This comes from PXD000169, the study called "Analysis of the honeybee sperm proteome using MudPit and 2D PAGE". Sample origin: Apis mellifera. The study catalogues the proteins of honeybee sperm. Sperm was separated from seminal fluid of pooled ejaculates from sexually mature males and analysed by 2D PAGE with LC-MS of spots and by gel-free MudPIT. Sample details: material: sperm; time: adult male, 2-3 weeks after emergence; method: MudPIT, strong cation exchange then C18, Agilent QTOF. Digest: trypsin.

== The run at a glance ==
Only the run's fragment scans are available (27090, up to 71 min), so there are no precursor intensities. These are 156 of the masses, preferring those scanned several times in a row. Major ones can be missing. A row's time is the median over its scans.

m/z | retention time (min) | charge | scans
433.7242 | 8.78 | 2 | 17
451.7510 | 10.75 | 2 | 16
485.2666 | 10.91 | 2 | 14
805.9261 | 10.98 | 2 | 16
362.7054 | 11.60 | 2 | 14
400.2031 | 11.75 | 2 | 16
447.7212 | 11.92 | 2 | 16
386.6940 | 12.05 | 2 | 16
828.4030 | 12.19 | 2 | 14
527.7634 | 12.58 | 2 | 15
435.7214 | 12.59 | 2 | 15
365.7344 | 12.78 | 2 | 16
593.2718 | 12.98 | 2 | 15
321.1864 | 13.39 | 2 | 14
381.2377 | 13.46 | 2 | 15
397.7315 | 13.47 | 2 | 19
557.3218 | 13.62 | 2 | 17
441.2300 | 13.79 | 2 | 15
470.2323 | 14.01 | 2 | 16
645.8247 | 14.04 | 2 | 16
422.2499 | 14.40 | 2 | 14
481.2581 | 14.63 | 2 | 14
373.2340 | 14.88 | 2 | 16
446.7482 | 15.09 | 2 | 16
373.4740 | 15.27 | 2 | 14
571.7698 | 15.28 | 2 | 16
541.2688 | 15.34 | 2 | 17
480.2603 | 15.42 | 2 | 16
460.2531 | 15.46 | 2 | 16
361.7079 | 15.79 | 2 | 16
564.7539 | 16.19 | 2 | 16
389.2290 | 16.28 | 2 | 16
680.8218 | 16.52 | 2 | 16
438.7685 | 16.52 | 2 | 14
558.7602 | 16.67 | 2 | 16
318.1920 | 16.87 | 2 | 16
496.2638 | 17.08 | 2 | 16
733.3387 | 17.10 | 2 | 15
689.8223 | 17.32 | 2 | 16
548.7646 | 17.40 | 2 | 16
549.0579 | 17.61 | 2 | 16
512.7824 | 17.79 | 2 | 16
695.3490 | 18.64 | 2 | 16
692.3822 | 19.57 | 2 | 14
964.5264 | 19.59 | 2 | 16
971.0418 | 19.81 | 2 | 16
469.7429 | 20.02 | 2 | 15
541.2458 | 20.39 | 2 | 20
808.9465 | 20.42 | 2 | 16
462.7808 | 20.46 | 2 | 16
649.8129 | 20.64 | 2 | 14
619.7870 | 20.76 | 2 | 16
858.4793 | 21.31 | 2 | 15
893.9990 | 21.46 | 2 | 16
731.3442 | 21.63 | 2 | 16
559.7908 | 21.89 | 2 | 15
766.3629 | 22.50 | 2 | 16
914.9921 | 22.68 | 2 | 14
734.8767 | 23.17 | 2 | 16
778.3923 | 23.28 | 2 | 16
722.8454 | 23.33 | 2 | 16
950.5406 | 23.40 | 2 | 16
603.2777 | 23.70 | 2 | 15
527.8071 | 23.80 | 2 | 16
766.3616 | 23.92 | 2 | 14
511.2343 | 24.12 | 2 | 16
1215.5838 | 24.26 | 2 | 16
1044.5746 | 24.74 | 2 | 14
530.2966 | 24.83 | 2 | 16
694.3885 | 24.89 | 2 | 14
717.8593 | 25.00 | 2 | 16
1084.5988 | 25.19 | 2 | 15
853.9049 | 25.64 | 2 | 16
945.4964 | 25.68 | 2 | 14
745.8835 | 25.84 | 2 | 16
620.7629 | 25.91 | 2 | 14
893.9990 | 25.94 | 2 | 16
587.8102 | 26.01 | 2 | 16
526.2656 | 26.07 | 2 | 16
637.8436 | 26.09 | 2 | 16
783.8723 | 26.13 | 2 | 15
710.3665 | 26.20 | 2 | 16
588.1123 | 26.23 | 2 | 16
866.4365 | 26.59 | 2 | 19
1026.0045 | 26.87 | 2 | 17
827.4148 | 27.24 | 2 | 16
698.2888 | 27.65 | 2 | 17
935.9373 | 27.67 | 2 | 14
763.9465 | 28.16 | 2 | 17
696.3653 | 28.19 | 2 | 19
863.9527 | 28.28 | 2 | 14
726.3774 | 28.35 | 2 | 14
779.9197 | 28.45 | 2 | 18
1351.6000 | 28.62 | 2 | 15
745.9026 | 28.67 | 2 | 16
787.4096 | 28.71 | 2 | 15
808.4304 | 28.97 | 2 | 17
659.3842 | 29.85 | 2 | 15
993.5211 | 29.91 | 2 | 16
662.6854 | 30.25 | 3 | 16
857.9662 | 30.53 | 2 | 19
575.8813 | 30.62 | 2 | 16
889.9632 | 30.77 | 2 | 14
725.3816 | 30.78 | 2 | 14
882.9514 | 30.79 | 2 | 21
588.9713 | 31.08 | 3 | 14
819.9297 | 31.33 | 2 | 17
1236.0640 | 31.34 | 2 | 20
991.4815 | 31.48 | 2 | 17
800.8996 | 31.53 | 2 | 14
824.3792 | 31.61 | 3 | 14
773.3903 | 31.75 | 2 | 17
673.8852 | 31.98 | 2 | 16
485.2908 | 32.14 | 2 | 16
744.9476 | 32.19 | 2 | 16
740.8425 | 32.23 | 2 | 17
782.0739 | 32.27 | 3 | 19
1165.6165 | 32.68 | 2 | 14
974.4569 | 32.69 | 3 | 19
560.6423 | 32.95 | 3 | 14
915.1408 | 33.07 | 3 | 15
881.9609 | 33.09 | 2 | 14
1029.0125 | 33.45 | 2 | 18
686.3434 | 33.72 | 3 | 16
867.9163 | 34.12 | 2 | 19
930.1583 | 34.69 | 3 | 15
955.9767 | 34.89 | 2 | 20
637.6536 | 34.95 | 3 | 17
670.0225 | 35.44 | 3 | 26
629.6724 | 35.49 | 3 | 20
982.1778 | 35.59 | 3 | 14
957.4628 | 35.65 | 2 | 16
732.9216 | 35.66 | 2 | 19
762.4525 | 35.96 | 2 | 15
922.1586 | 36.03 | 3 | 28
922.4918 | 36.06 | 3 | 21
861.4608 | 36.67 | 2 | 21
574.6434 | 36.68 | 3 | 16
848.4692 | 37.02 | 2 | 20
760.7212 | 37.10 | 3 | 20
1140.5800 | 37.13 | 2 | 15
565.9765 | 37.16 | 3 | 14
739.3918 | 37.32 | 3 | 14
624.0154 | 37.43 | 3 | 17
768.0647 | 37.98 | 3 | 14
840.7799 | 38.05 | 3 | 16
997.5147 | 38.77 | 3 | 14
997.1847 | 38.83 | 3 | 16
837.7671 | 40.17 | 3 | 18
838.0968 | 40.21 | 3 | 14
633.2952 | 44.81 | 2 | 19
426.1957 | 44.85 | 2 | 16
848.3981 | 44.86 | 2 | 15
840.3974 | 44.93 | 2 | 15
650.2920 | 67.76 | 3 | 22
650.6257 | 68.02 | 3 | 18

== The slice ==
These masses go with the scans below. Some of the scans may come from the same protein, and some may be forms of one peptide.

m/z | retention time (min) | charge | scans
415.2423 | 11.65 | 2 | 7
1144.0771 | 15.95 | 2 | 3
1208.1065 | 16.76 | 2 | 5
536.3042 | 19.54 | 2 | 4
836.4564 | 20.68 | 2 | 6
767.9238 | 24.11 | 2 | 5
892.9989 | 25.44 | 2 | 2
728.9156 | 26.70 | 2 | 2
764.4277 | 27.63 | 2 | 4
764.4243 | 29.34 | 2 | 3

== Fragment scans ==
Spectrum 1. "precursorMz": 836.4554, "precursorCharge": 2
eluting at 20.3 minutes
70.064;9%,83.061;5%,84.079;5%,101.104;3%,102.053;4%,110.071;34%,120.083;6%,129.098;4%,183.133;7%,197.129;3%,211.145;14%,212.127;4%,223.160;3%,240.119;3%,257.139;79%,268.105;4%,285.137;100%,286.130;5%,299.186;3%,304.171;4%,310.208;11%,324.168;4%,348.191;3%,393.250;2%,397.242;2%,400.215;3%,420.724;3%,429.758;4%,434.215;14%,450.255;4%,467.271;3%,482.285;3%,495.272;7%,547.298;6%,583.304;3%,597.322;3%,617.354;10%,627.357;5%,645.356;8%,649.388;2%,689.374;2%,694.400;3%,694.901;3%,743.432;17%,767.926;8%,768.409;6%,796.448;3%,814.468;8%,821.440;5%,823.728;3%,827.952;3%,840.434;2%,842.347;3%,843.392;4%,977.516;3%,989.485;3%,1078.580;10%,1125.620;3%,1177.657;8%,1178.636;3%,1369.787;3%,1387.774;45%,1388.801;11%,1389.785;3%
Annotation: y4 = 434.215 | y5 +I = 547.298 | y7 +PV = 743.432 | y8 +A = 814.468 | y9 +Y = 977.516 | y10 +T = 1078.580 | y11 +V = 1177.657 | y13 +PL = 1387.774 | y13^2+ = 694.400 | y14^2+ +F = 767.926 | b2 +HF = 285.137 | b4 +PL = 495.272 | b10 = 1125.620 | y8-18 = 796.448 | y13-18 = 1369.787 | b7-18 = 840.434 | b7-18^2+ = 420.724 | a2 = 257.139 | a4 = 467.271 | precursor-17^2+ = 827.952 | PV internal = 197.129 | PL internal = 211.145 | PLV internal = 310.208 | PVIS internal = 397.242 | PVISAE internal = 597.322 | PLVTYA internal = 645.356 | imm P = 70.064 | imm K-17 = 84.079 | imm E = 102.053 | imm H = 110.071 | imm F = 120.083 | y13^2+ 13C = 694.901
Peptide: HFPLVTYAPVISAEK (confidence 99%)
Protein: Tubulin alpha chain (408388, A0A7M7GZE6)

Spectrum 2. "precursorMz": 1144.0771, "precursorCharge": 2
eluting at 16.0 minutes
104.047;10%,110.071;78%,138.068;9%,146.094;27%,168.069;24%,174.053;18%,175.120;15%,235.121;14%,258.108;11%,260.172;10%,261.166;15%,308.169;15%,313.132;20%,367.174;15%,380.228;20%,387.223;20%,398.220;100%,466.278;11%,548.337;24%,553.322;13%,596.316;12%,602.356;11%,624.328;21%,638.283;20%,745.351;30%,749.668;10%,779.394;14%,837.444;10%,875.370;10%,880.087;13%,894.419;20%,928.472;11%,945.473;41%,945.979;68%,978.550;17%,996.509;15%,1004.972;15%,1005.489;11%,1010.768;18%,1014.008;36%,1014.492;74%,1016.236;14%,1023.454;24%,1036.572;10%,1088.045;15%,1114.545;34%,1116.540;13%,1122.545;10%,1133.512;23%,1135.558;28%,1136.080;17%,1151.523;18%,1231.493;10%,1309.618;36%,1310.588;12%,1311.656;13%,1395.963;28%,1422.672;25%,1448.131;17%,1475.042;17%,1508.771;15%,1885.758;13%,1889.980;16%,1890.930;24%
Annotation: y1 +R = 175.120 | y7 = 779.394 | y8 +D = 894.419 | y9 +E = 1023.454 | y10 +K = 1151.523 | y12 +TG = 1309.618 | y13 +I = 1422.672 | y17 = 1889.980 | y17^2+ = 945.473 | y18^2+ +H = 1014.008 | b2 +LF = 261.166 | b3 +H = 398.220 | b5 +PE = 624.328 | b8 +QLI = 978.550 | b13 = 1508.771 | y10-18 = 1133.512 | y18-18^2+ = 1004.972 | y18-17^2+ = 1005.489 | a5 = 596.316 | precursor-17^2+ = 1135.558 | HP internal = 235.121 | EQ internal = 258.108 | imm H = 110.071 | y17^2+ 13C = 945.979
Peptide: LFHPEQLITGKEDAANNYAR (confidence 99%)
Protein: Tubulin alpha chain (408388, A0A7M7GZE6)

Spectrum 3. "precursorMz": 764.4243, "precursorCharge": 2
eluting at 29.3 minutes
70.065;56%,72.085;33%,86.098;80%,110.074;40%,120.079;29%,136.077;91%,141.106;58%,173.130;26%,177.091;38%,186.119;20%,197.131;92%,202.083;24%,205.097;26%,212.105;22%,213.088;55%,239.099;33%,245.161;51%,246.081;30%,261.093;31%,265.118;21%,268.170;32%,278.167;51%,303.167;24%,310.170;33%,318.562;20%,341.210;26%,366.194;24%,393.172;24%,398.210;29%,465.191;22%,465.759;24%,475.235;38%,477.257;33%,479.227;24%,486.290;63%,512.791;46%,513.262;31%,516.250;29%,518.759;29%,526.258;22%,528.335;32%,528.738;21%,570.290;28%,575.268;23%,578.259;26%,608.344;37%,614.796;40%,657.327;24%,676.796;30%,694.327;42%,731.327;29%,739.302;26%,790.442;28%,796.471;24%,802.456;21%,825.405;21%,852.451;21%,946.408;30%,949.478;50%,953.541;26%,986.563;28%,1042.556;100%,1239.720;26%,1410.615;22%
Annotation: y2 +SA = 177.091 | y5 +PVI = 486.290 | b3 +IHF = 398.210 | b5 +PL = 608.344 | b9 = 1042.556 | b10^2+ +P = 570.290 | b4-18 = 477.257 | b7-18 = 790.442 | b8-18 = 953.541 | b9-18^2+ = 512.791 | imm P = 70.065 | imm L/I = 86.098 | imm H = 110.074 | imm F = 120.079 | imm Y = 136.077
Peptide: IHFPLVTYAPVISA (confidence 75%)
Protein: Tubulin alpha chain (408388, A0A7M7GZE6), if the peptide is right

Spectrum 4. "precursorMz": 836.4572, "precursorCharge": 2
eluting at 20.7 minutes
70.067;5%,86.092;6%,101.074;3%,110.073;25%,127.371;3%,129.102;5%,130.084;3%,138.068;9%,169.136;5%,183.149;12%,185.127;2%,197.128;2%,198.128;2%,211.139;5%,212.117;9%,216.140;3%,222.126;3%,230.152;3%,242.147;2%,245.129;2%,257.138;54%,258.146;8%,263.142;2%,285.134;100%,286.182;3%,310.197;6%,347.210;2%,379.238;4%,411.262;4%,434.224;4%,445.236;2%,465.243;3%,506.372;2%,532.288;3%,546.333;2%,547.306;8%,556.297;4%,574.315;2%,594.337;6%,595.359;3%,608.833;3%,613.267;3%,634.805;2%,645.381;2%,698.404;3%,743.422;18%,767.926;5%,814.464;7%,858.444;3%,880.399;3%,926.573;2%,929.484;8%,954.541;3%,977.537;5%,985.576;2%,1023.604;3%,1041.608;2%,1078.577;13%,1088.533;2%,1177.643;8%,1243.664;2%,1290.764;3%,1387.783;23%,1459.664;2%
Same precursor as scan 1 and at about the same time. Shared peaks include scan 1's y5, y7, y8, y9, y10, y11, y13 and y14^2+.
Annotation: y4 = 434.224 | y5 +I = 547.306 | y7 +PV = 743.422 | y8 +A = 814.464 | y9 +Y = 977.537 | y10 +T = 1078.577 | y11 +V = 1177.643 | y13 +PL = 1387.783 | y14^2+ +F = 767.926 | b2 +HF = 285.134 | b5 +PLV = 594.337 | b7 +TY = 858.444 | b8 +A = 929.484 | b8^2+ = 465.243 | y1-18 = 129.102 | y1-17 = 130.084 | y2-18 = 258.146 | a2 = 257.138 | PV-28 internal = 169.136 | PL-28 internal = 183.149 | PV internal = 197.128 | PL internal = 211.139 | FP internal = 245.129 | PLVT internal = 411.262 | PLVTY internal = 574.315 | imm P = 70.067 | imm H = 110.073
Peptide: HFPLVTYAPVISAEK (confidence 99%)
Protein: Tubulin alpha chain (408388, A0A7M7GZE6)

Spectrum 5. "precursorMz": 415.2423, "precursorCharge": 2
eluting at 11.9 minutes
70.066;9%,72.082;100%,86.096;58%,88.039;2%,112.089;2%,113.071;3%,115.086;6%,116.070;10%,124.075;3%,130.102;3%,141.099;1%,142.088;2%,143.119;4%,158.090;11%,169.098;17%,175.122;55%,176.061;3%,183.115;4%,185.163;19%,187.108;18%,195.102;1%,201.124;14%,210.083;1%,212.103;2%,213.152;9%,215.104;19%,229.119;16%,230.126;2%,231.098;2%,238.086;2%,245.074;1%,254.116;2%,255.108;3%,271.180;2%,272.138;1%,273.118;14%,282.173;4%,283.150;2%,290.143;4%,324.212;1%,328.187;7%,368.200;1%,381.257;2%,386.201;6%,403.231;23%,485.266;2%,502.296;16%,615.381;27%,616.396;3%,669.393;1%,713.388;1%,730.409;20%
Annotation: y1 +R = 175.122 | y2 +D = 290.143 | y3 +I = 403.231 | y4 +V = 502.296 | y5 +L = 615.381 | y6 +D = 730.409 | b2 +VD = 215.104 | b3 +L = 328.187 | y1-17 = 158.090 | y2-18 = 272.138 | y2-17 = 273.118 | y3-17 = 386.201 | y4-17 = 485.266 | y6-17 = 713.388 | a2 = 187.108 | DL-28 internal = 201.124 | DL internal = 229.119 | imm V = 72.082 | imm L/I = 86.096 | imm D = 88.039 | imm R-17 = 112.089 | DL internal 13C = 230.126
Peptide: VDLVIDR (confidence 50%) / VDLVLDR (confidence 50%)
Protein: Tubulin alpha chain (408388, A0A7M7GZE6)

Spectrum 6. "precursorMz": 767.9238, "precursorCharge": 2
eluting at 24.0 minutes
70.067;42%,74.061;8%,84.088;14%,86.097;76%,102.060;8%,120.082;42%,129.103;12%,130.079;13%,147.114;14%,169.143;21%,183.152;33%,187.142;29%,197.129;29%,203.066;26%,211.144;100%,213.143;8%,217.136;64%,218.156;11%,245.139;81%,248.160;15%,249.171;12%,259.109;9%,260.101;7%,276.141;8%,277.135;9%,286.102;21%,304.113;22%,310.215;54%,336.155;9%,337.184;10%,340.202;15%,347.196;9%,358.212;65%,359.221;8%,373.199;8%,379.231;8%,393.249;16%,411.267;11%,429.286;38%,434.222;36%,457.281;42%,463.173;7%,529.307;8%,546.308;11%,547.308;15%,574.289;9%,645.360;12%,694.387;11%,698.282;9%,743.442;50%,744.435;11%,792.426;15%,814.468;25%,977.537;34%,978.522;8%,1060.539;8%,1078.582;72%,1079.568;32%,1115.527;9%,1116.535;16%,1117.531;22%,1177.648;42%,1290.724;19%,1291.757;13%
Against scan 1, this peptide measures about 137.06 Da lighter. Recurring here: scan 1's y4, y5, y7, y8, y9, y10, y11 and y13^2+. Moved by the same mass: that scan's b4 to 358.212 (b3 here).
Annotation: y1 +K = 147.114 | y3 +AE = 347.196 | y4 +S = 434.222 | y5 +I = 547.308 | y7 +PV = 743.442 | y8 +A = 814.468 | y9 +Y = 977.537 | y10 +T = 1078.582 | y11 +V = 1177.648 | y12 +L = 1290.724 | y13^2+ +P = 694.387 | b3 +FPL = 358.212 | b4 +V = 457.281 | b7 +TYA = 792.426 | y1-18 = 129.103 | y5-18 = 529.307 | y10-18 = 1060.539 | b3-18 = 340.202 | a2 = 217.136 | a4 = 429.286 | PL-28 internal = 183.152 | PV internal = 197.129 | PL internal = 211.144 | PLV internal = 310.215 | TYA internal = 336.155 | PLVT internal = 411.267 | PLVTYA internal = 645.360 | imm P = 70.067 | imm T = 74.061 | imm L/I = 86.097 | imm F = 120.082 | b3 13C = 359.221 | y7 13C = 744.435 | y10 13C = 1079.568
Peptide: FPLVTYAPVISAEK (confidence 99%)
Protein: Tubulin alpha chain (408388, A0A7M7GZE6)

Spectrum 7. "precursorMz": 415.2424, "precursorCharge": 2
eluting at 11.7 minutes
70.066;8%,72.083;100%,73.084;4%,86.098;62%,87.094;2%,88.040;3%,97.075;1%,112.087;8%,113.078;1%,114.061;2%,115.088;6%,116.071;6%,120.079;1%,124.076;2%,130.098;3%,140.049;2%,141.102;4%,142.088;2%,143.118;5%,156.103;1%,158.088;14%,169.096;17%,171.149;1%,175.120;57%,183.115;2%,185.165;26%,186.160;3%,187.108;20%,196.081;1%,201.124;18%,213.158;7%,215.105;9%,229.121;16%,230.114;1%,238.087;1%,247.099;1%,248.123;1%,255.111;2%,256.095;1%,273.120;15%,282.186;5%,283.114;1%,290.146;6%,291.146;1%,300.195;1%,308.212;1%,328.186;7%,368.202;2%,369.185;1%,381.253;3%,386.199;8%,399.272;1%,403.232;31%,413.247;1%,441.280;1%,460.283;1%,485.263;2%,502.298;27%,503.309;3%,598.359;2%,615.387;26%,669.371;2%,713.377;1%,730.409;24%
Annotation: y1 +R = 175.120 | y2 +D = 290.146 | y3 +I = 403.232 | y4 +V = 502.298 | y5 +L = 615.387 | y6 +D = 730.409 | b2 +VD = 215.105 | b3 +L = 328.186 | y1-17 = 158.088 | y2-17 = 273.120 | y3-17 = 386.199 | y4-17 = 485.263 | y5-17 = 598.359 | y6-17 = 713.377 | a2 = 187.108 | a3 = 300.195 | LV-28 internal = 185.165 | DL-28 internal = 201.124 | LV internal = 213.158 | DL internal = 229.121 | imm V = 72.083 | imm L/I = 86.098 | imm D = 88.040 | imm R-17 = 112.087 | y2 13C = 291.146 | y4 13C = 503.309
Peptide: VDLVIDR (confidence 50%) / VDLVLDR (confidence 50%)
Protein: Tubulin alpha chain (408388, A0A7M7GZE6)

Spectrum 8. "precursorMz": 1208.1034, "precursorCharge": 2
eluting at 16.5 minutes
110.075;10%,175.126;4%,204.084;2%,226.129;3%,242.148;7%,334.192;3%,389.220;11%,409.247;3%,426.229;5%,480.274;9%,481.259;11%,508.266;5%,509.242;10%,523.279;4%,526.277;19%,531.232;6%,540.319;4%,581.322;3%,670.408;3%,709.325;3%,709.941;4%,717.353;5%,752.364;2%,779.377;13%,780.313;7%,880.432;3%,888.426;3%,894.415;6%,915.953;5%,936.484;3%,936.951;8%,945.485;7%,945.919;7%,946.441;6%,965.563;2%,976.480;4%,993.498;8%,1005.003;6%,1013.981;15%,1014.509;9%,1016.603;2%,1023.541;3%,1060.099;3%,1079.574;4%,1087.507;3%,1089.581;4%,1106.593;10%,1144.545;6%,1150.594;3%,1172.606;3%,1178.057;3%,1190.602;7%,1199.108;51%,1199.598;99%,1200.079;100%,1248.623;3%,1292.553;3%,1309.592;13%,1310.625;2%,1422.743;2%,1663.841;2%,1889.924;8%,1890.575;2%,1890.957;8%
Compared with scan 2, the neutral mass is about 128.05 Da heavier. Shared peaks include that scan's y1, y7, y8, y12 and y17^2+. Shifted by that mass: that scan's b2 to 389.220 (b3 here), b3 to 526.277 (b4 here), b5 to 752.364 (b6 here), b8 to 1106.593 (b9 here).
Annotation: y1 +R = 175.126 | y4 +NYA = 523.279 | y7 +AAN = 779.377 | y8 +D = 894.415 | y12 = 1309.592 | y13 +I = 1422.743 | y15 +QL = 1663.841 | y17 +PE = 1889.924 | y17^2+ = 945.485 | y18^2+ +H = 1013.981 | y19^2+ +F = 1087.507 | b2 +QL = 242.148 | b3 +F = 389.220 | b4 +H = 526.277 | b6 +PE = 752.364 | b7 +Q = 880.432 | b8 +L = 993.498 | b9 +I = 1106.593 | y12-17 = 1292.553 | y16-17^2+ = 888.426 | y17-18^2+ = 936.484 | y17-17^2+ = 936.951 | y18-18^2+ = 1005.003 | b4-18 = 508.266 | b4-17 = 509.242 | b8-17 = 976.480 | b9-17 = 1089.581 | b10-17 = 1190.602 | precursor-18^2+ = 1199.108 | precursor-17^2+ = 1199.598 | PEQLI internal = 581.322 | y17 13C = 1890.957
Peptide: QLFHPEQLITGKEDAANNYAR (confidence 99%)
Protein: Tubulin alpha chain (408388, A0A7M7GZE6)

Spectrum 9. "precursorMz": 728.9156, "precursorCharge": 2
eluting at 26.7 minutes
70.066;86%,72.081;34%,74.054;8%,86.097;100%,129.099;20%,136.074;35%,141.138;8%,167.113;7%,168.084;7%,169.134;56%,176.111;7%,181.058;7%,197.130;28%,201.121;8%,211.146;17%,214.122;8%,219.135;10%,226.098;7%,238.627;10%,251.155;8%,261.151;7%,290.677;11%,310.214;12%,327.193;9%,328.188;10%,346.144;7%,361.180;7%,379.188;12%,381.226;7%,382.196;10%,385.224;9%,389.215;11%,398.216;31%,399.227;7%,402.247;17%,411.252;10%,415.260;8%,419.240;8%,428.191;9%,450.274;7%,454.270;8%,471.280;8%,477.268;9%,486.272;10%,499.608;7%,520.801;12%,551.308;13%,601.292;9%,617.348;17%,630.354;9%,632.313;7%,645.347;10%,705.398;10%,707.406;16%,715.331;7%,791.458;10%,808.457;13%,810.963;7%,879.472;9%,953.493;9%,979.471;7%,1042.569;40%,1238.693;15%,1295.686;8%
Annotation: y2 +IS = 219.135 | y4 +PV = 415.260 | b2 +IH = 251.155 | b3 +F = 398.216 | b6 +PLV = 707.406 | b7 +T = 808.457 | b8^2+ +Y = 486.272 | b9 +A = 1042.569 | b11 +PV = 1238.693 | y2-18 = 201.121 | b4-18 = 477.268 | b8-18 = 953.493 | PV-28 internal = 169.134 | PV internal = 197.130 | PL internal = 211.146 | PLV internal = 310.214 | imm P = 70.066 | imm V = 72.081 | imm L/I = 86.097 | imm Y = 136.074 | b3 13C = 399.227
Peptide: IHFPLVTYAPVIS (confidence 99%)
Protein: Tubulin alpha chain (408388, A0A7M7GZE6)

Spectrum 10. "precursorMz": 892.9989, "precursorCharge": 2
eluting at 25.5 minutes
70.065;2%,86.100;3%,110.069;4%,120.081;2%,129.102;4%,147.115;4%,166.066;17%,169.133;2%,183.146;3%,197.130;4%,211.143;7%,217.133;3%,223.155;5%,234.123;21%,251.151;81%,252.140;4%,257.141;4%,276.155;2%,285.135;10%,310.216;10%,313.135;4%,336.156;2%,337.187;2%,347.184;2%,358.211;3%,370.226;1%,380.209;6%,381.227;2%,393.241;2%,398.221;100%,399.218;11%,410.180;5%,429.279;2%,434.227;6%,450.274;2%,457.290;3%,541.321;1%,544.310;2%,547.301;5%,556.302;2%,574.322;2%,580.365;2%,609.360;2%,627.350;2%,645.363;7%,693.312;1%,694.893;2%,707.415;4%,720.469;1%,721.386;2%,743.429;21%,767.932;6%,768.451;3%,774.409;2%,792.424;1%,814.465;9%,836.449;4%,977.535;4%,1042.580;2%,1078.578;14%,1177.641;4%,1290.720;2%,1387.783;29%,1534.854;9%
Compared with scan 4, the neutral mass is about 113.08 Da heavier. Shared peaks include scan 4's y5, y7, y8, y9, y10, y11, y13 and y14^2+. Moved by the same mass: that scan's b2 to 398.221 (b3 here), b5 to 707.415 (b6 here), b8 to 1042.580 (b9 here).
Annotation: y1 +K = 147.115 | y2 +E = 276.155 | y3 +A = 347.184 | y4 +S = 434.227 | y5 +I = 547.301 | y7 +PV = 743.429 | y8 +A = 814.465 | y9 +Y = 977.535 | y10 +T = 1078.578 | y11 +V = 1177.641 | y12 +L = 1290.720 | y13 +P = 1387.783 | y14 +F = 1534.854 | y14^2+ = 767.932 | y15^2+ +H = 836.449 | b2 +IH = 251.151 | b3 +F = 398.221 | b6 +PLV = 707.415 | b9 +TYA = 1042.580 | y1-18 = 129.102 | y8-17^2+ = 399.218 | b3-18 = 380.209 | a1 = 86.100 | a2 = 223.155 | a3 = 370.226 | PV-28 internal = 169.133 | PL-28 internal = 183.146 | PV internal = 197.130 | PL internal = 211.143 | HF-28 internal = 257.141 | HF internal = 285.135 | PLV internal = 310.216 | TYA internal = 336.156 | FPL internal = 358.211 | PLVTY internal = 574.322 | PLVTYA internal = 645.363 | imm P = 70.065 | imm H = 110.069 | imm F = 120.081
Peptide: IHFPLVTYAPVISAEK (confidence 99%)
Protein: Tubulin alpha chain (408388, A0A7M7GZE6)

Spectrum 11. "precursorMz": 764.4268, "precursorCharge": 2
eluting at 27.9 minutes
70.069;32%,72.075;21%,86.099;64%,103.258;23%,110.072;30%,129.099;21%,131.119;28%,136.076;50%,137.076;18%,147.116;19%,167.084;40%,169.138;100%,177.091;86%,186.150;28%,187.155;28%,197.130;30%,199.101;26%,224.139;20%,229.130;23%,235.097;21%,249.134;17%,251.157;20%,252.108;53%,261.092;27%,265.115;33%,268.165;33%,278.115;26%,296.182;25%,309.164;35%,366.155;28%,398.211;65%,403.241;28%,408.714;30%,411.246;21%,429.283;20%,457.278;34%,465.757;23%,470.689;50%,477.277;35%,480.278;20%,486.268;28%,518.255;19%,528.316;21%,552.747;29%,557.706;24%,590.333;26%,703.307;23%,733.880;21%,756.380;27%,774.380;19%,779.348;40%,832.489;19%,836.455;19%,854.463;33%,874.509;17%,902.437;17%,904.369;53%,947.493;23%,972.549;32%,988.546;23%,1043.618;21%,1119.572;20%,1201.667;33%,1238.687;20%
Relative to scan 9, this peptide measures about 71.02 Da heavier. Recurring here: scan 9's b2, b3, b8^2+ and b11.
Annotation: y2 +SA = 177.091 | b2 +IH = 251.157 | b3 +F = 398.211 | b8^2+ = 486.268 | b11 +APV = 1238.687 | b4-18 = 477.277 | b5-18 = 590.333 | APV internal = 268.165 | FPLV internal = 457.278 | imm L/I = 86.099 | imm H = 110.072 | imm Y = 136.076
Peptide: IHFPLVTYAPVISA (confidence 65%)
Protein: Tubulin alpha chain (408388, A0A7M7GZE6), if the peptide is right

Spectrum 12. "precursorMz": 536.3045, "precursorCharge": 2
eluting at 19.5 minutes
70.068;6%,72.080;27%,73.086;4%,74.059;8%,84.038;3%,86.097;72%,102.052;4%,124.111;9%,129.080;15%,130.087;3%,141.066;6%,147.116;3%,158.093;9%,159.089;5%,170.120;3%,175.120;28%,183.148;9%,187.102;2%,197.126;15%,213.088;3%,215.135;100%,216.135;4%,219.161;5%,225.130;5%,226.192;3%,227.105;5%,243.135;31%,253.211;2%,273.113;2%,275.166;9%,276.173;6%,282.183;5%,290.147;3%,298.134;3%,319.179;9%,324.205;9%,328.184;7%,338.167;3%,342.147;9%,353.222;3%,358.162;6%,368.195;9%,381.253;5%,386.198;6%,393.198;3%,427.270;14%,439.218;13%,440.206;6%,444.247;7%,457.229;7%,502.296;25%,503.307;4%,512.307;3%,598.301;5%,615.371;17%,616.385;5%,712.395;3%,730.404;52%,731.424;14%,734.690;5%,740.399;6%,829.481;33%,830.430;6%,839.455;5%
Annotation: y1 +R = 175.120 | y2 +D = 290.147 | y4 +VL = 502.296 | y5 +L = 615.371 | y6 +D = 730.404 | y7 +V = 829.481 | b2 +EI = 243.135 | b4 +VD = 457.229 | y1-17 = 158.093 | y2-17 = 273.113 | y3-17 = 386.198 | y6-18 = 712.395 | b2-18 = 225.130 | b4-18 = 439.218 | a1 = 102.052 | a2 = 215.135 | IVD internal = 328.184 | imm V = 72.080 | imm L/I = 86.097 | a2 13C = 216.135 | y4 13C = 503.307
Peptide: EIVDLVLDR (confidence 65%) / EIVDLVIDR (confidence 35%)
Protein: Tubulin alpha chain (408388, A0A7M7GZE6)

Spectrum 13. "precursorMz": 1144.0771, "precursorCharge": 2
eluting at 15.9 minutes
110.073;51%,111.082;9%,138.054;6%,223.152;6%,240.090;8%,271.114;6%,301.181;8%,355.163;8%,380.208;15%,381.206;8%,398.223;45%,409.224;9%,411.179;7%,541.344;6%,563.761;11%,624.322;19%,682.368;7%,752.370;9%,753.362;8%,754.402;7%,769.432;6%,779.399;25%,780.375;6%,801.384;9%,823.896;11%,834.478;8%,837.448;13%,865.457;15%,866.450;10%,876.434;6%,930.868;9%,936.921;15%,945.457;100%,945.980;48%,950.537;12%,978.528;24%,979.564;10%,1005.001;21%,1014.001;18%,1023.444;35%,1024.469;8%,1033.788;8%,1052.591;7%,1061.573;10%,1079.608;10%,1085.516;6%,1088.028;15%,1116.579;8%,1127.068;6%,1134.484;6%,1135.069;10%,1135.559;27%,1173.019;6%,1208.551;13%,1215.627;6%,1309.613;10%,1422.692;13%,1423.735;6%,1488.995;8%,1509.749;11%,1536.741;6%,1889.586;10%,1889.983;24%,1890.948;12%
Same precursor as scan 2 and at about the same time. Shared peaks include that scan's b8, y7, y9, y12, y13, y17, y17^2+ and y18^2+.
Annotation: y3 +YAR = 409.224 | y7 = 779.399 | y9 +ED = 1023.444 | y11 +GK = 1208.551 | y12 +T = 1309.613 | y13 +I = 1422.692 | y17 = 1889.983 | y17^2+ = 945.457 | y18^2+ +H = 1014.001 | b3 +LFH = 398.223 | b5 +PE = 624.322 | b6 +Q = 752.370 | b7 +L = 865.457 | b8 +I = 978.528 | b9 +T = 1079.608 | y10-17 = 1134.484 | y15-17^2+ = 823.896 | y17-17^2+ = 936.921 | y18-18^2+ = 1005.001 | b3-18 = 380.208 | b9-18 = 1061.573 | a8 = 950.537 | precursor-18^2+ = 1135.069 | precursor-17^2+ = 1135.559 | PEQ internal = 355.163 | PEQLIT internal = 682.368 | imm H = 110.073 | b3-18 13C = 381.206 | b6 13C = 753.362 | b7 13C = 866.450
Peptide: LFHPEQLITGKEDAANNYAR (confidence 99%)
Protein: Tubulin alpha chain (408388, A0A7M7GZE6)

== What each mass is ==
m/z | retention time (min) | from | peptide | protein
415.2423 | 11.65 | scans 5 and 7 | VDLVIDR (I or L uncertain) | Tubulin alpha chain (A0A7M7GZE6)
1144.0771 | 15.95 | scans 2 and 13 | LFHPEQLITGKEDAANNYAR | Tubulin alpha chain (A0A7M7GZE6)
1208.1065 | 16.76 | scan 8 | QLFHPEQLITGKEDAANNYAR | Tubulin alpha chain (A0A7M7GZE6)
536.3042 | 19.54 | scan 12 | EIVDLVLDR (I or L uncertain) | Tubulin alpha chain (A0A7M7GZE6)
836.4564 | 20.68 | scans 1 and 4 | HFPLVTYAPVISAEK | Tubulin alpha chain (A0A7M7GZE6)
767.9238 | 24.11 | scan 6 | FPLVTYAPVISAEK | Tubulin alpha chain (A0A7M7GZE6)
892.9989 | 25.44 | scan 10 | IHFPLVTYAPVISAEK | Tubulin alpha chain (A0A7M7GZE6)
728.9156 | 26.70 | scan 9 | IHFPLVTYAPVIS | Tubulin alpha chain (A0A7M7GZE6)
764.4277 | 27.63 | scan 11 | IHFPLVTYAPVISA (uncertain) | Tubulin alpha chain (A0A7M7GZE6), if the peptide is right
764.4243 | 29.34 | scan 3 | IHFPLVTYAPVISA (uncertain) | Tubulin alpha chain (A0A7M7GZE6), if the peptide is right

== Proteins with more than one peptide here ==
- Scans 1, 2, 4, 5, 6, 7, 8, 9, 10, 12 and 13: 8 peptides of Tubulin alpha chain (408388, A0A7M7GZE6). These scans cover residues 85-105, 113-121 and 265-280 of its 450 residues. Scans 3 and 11 may belong here too.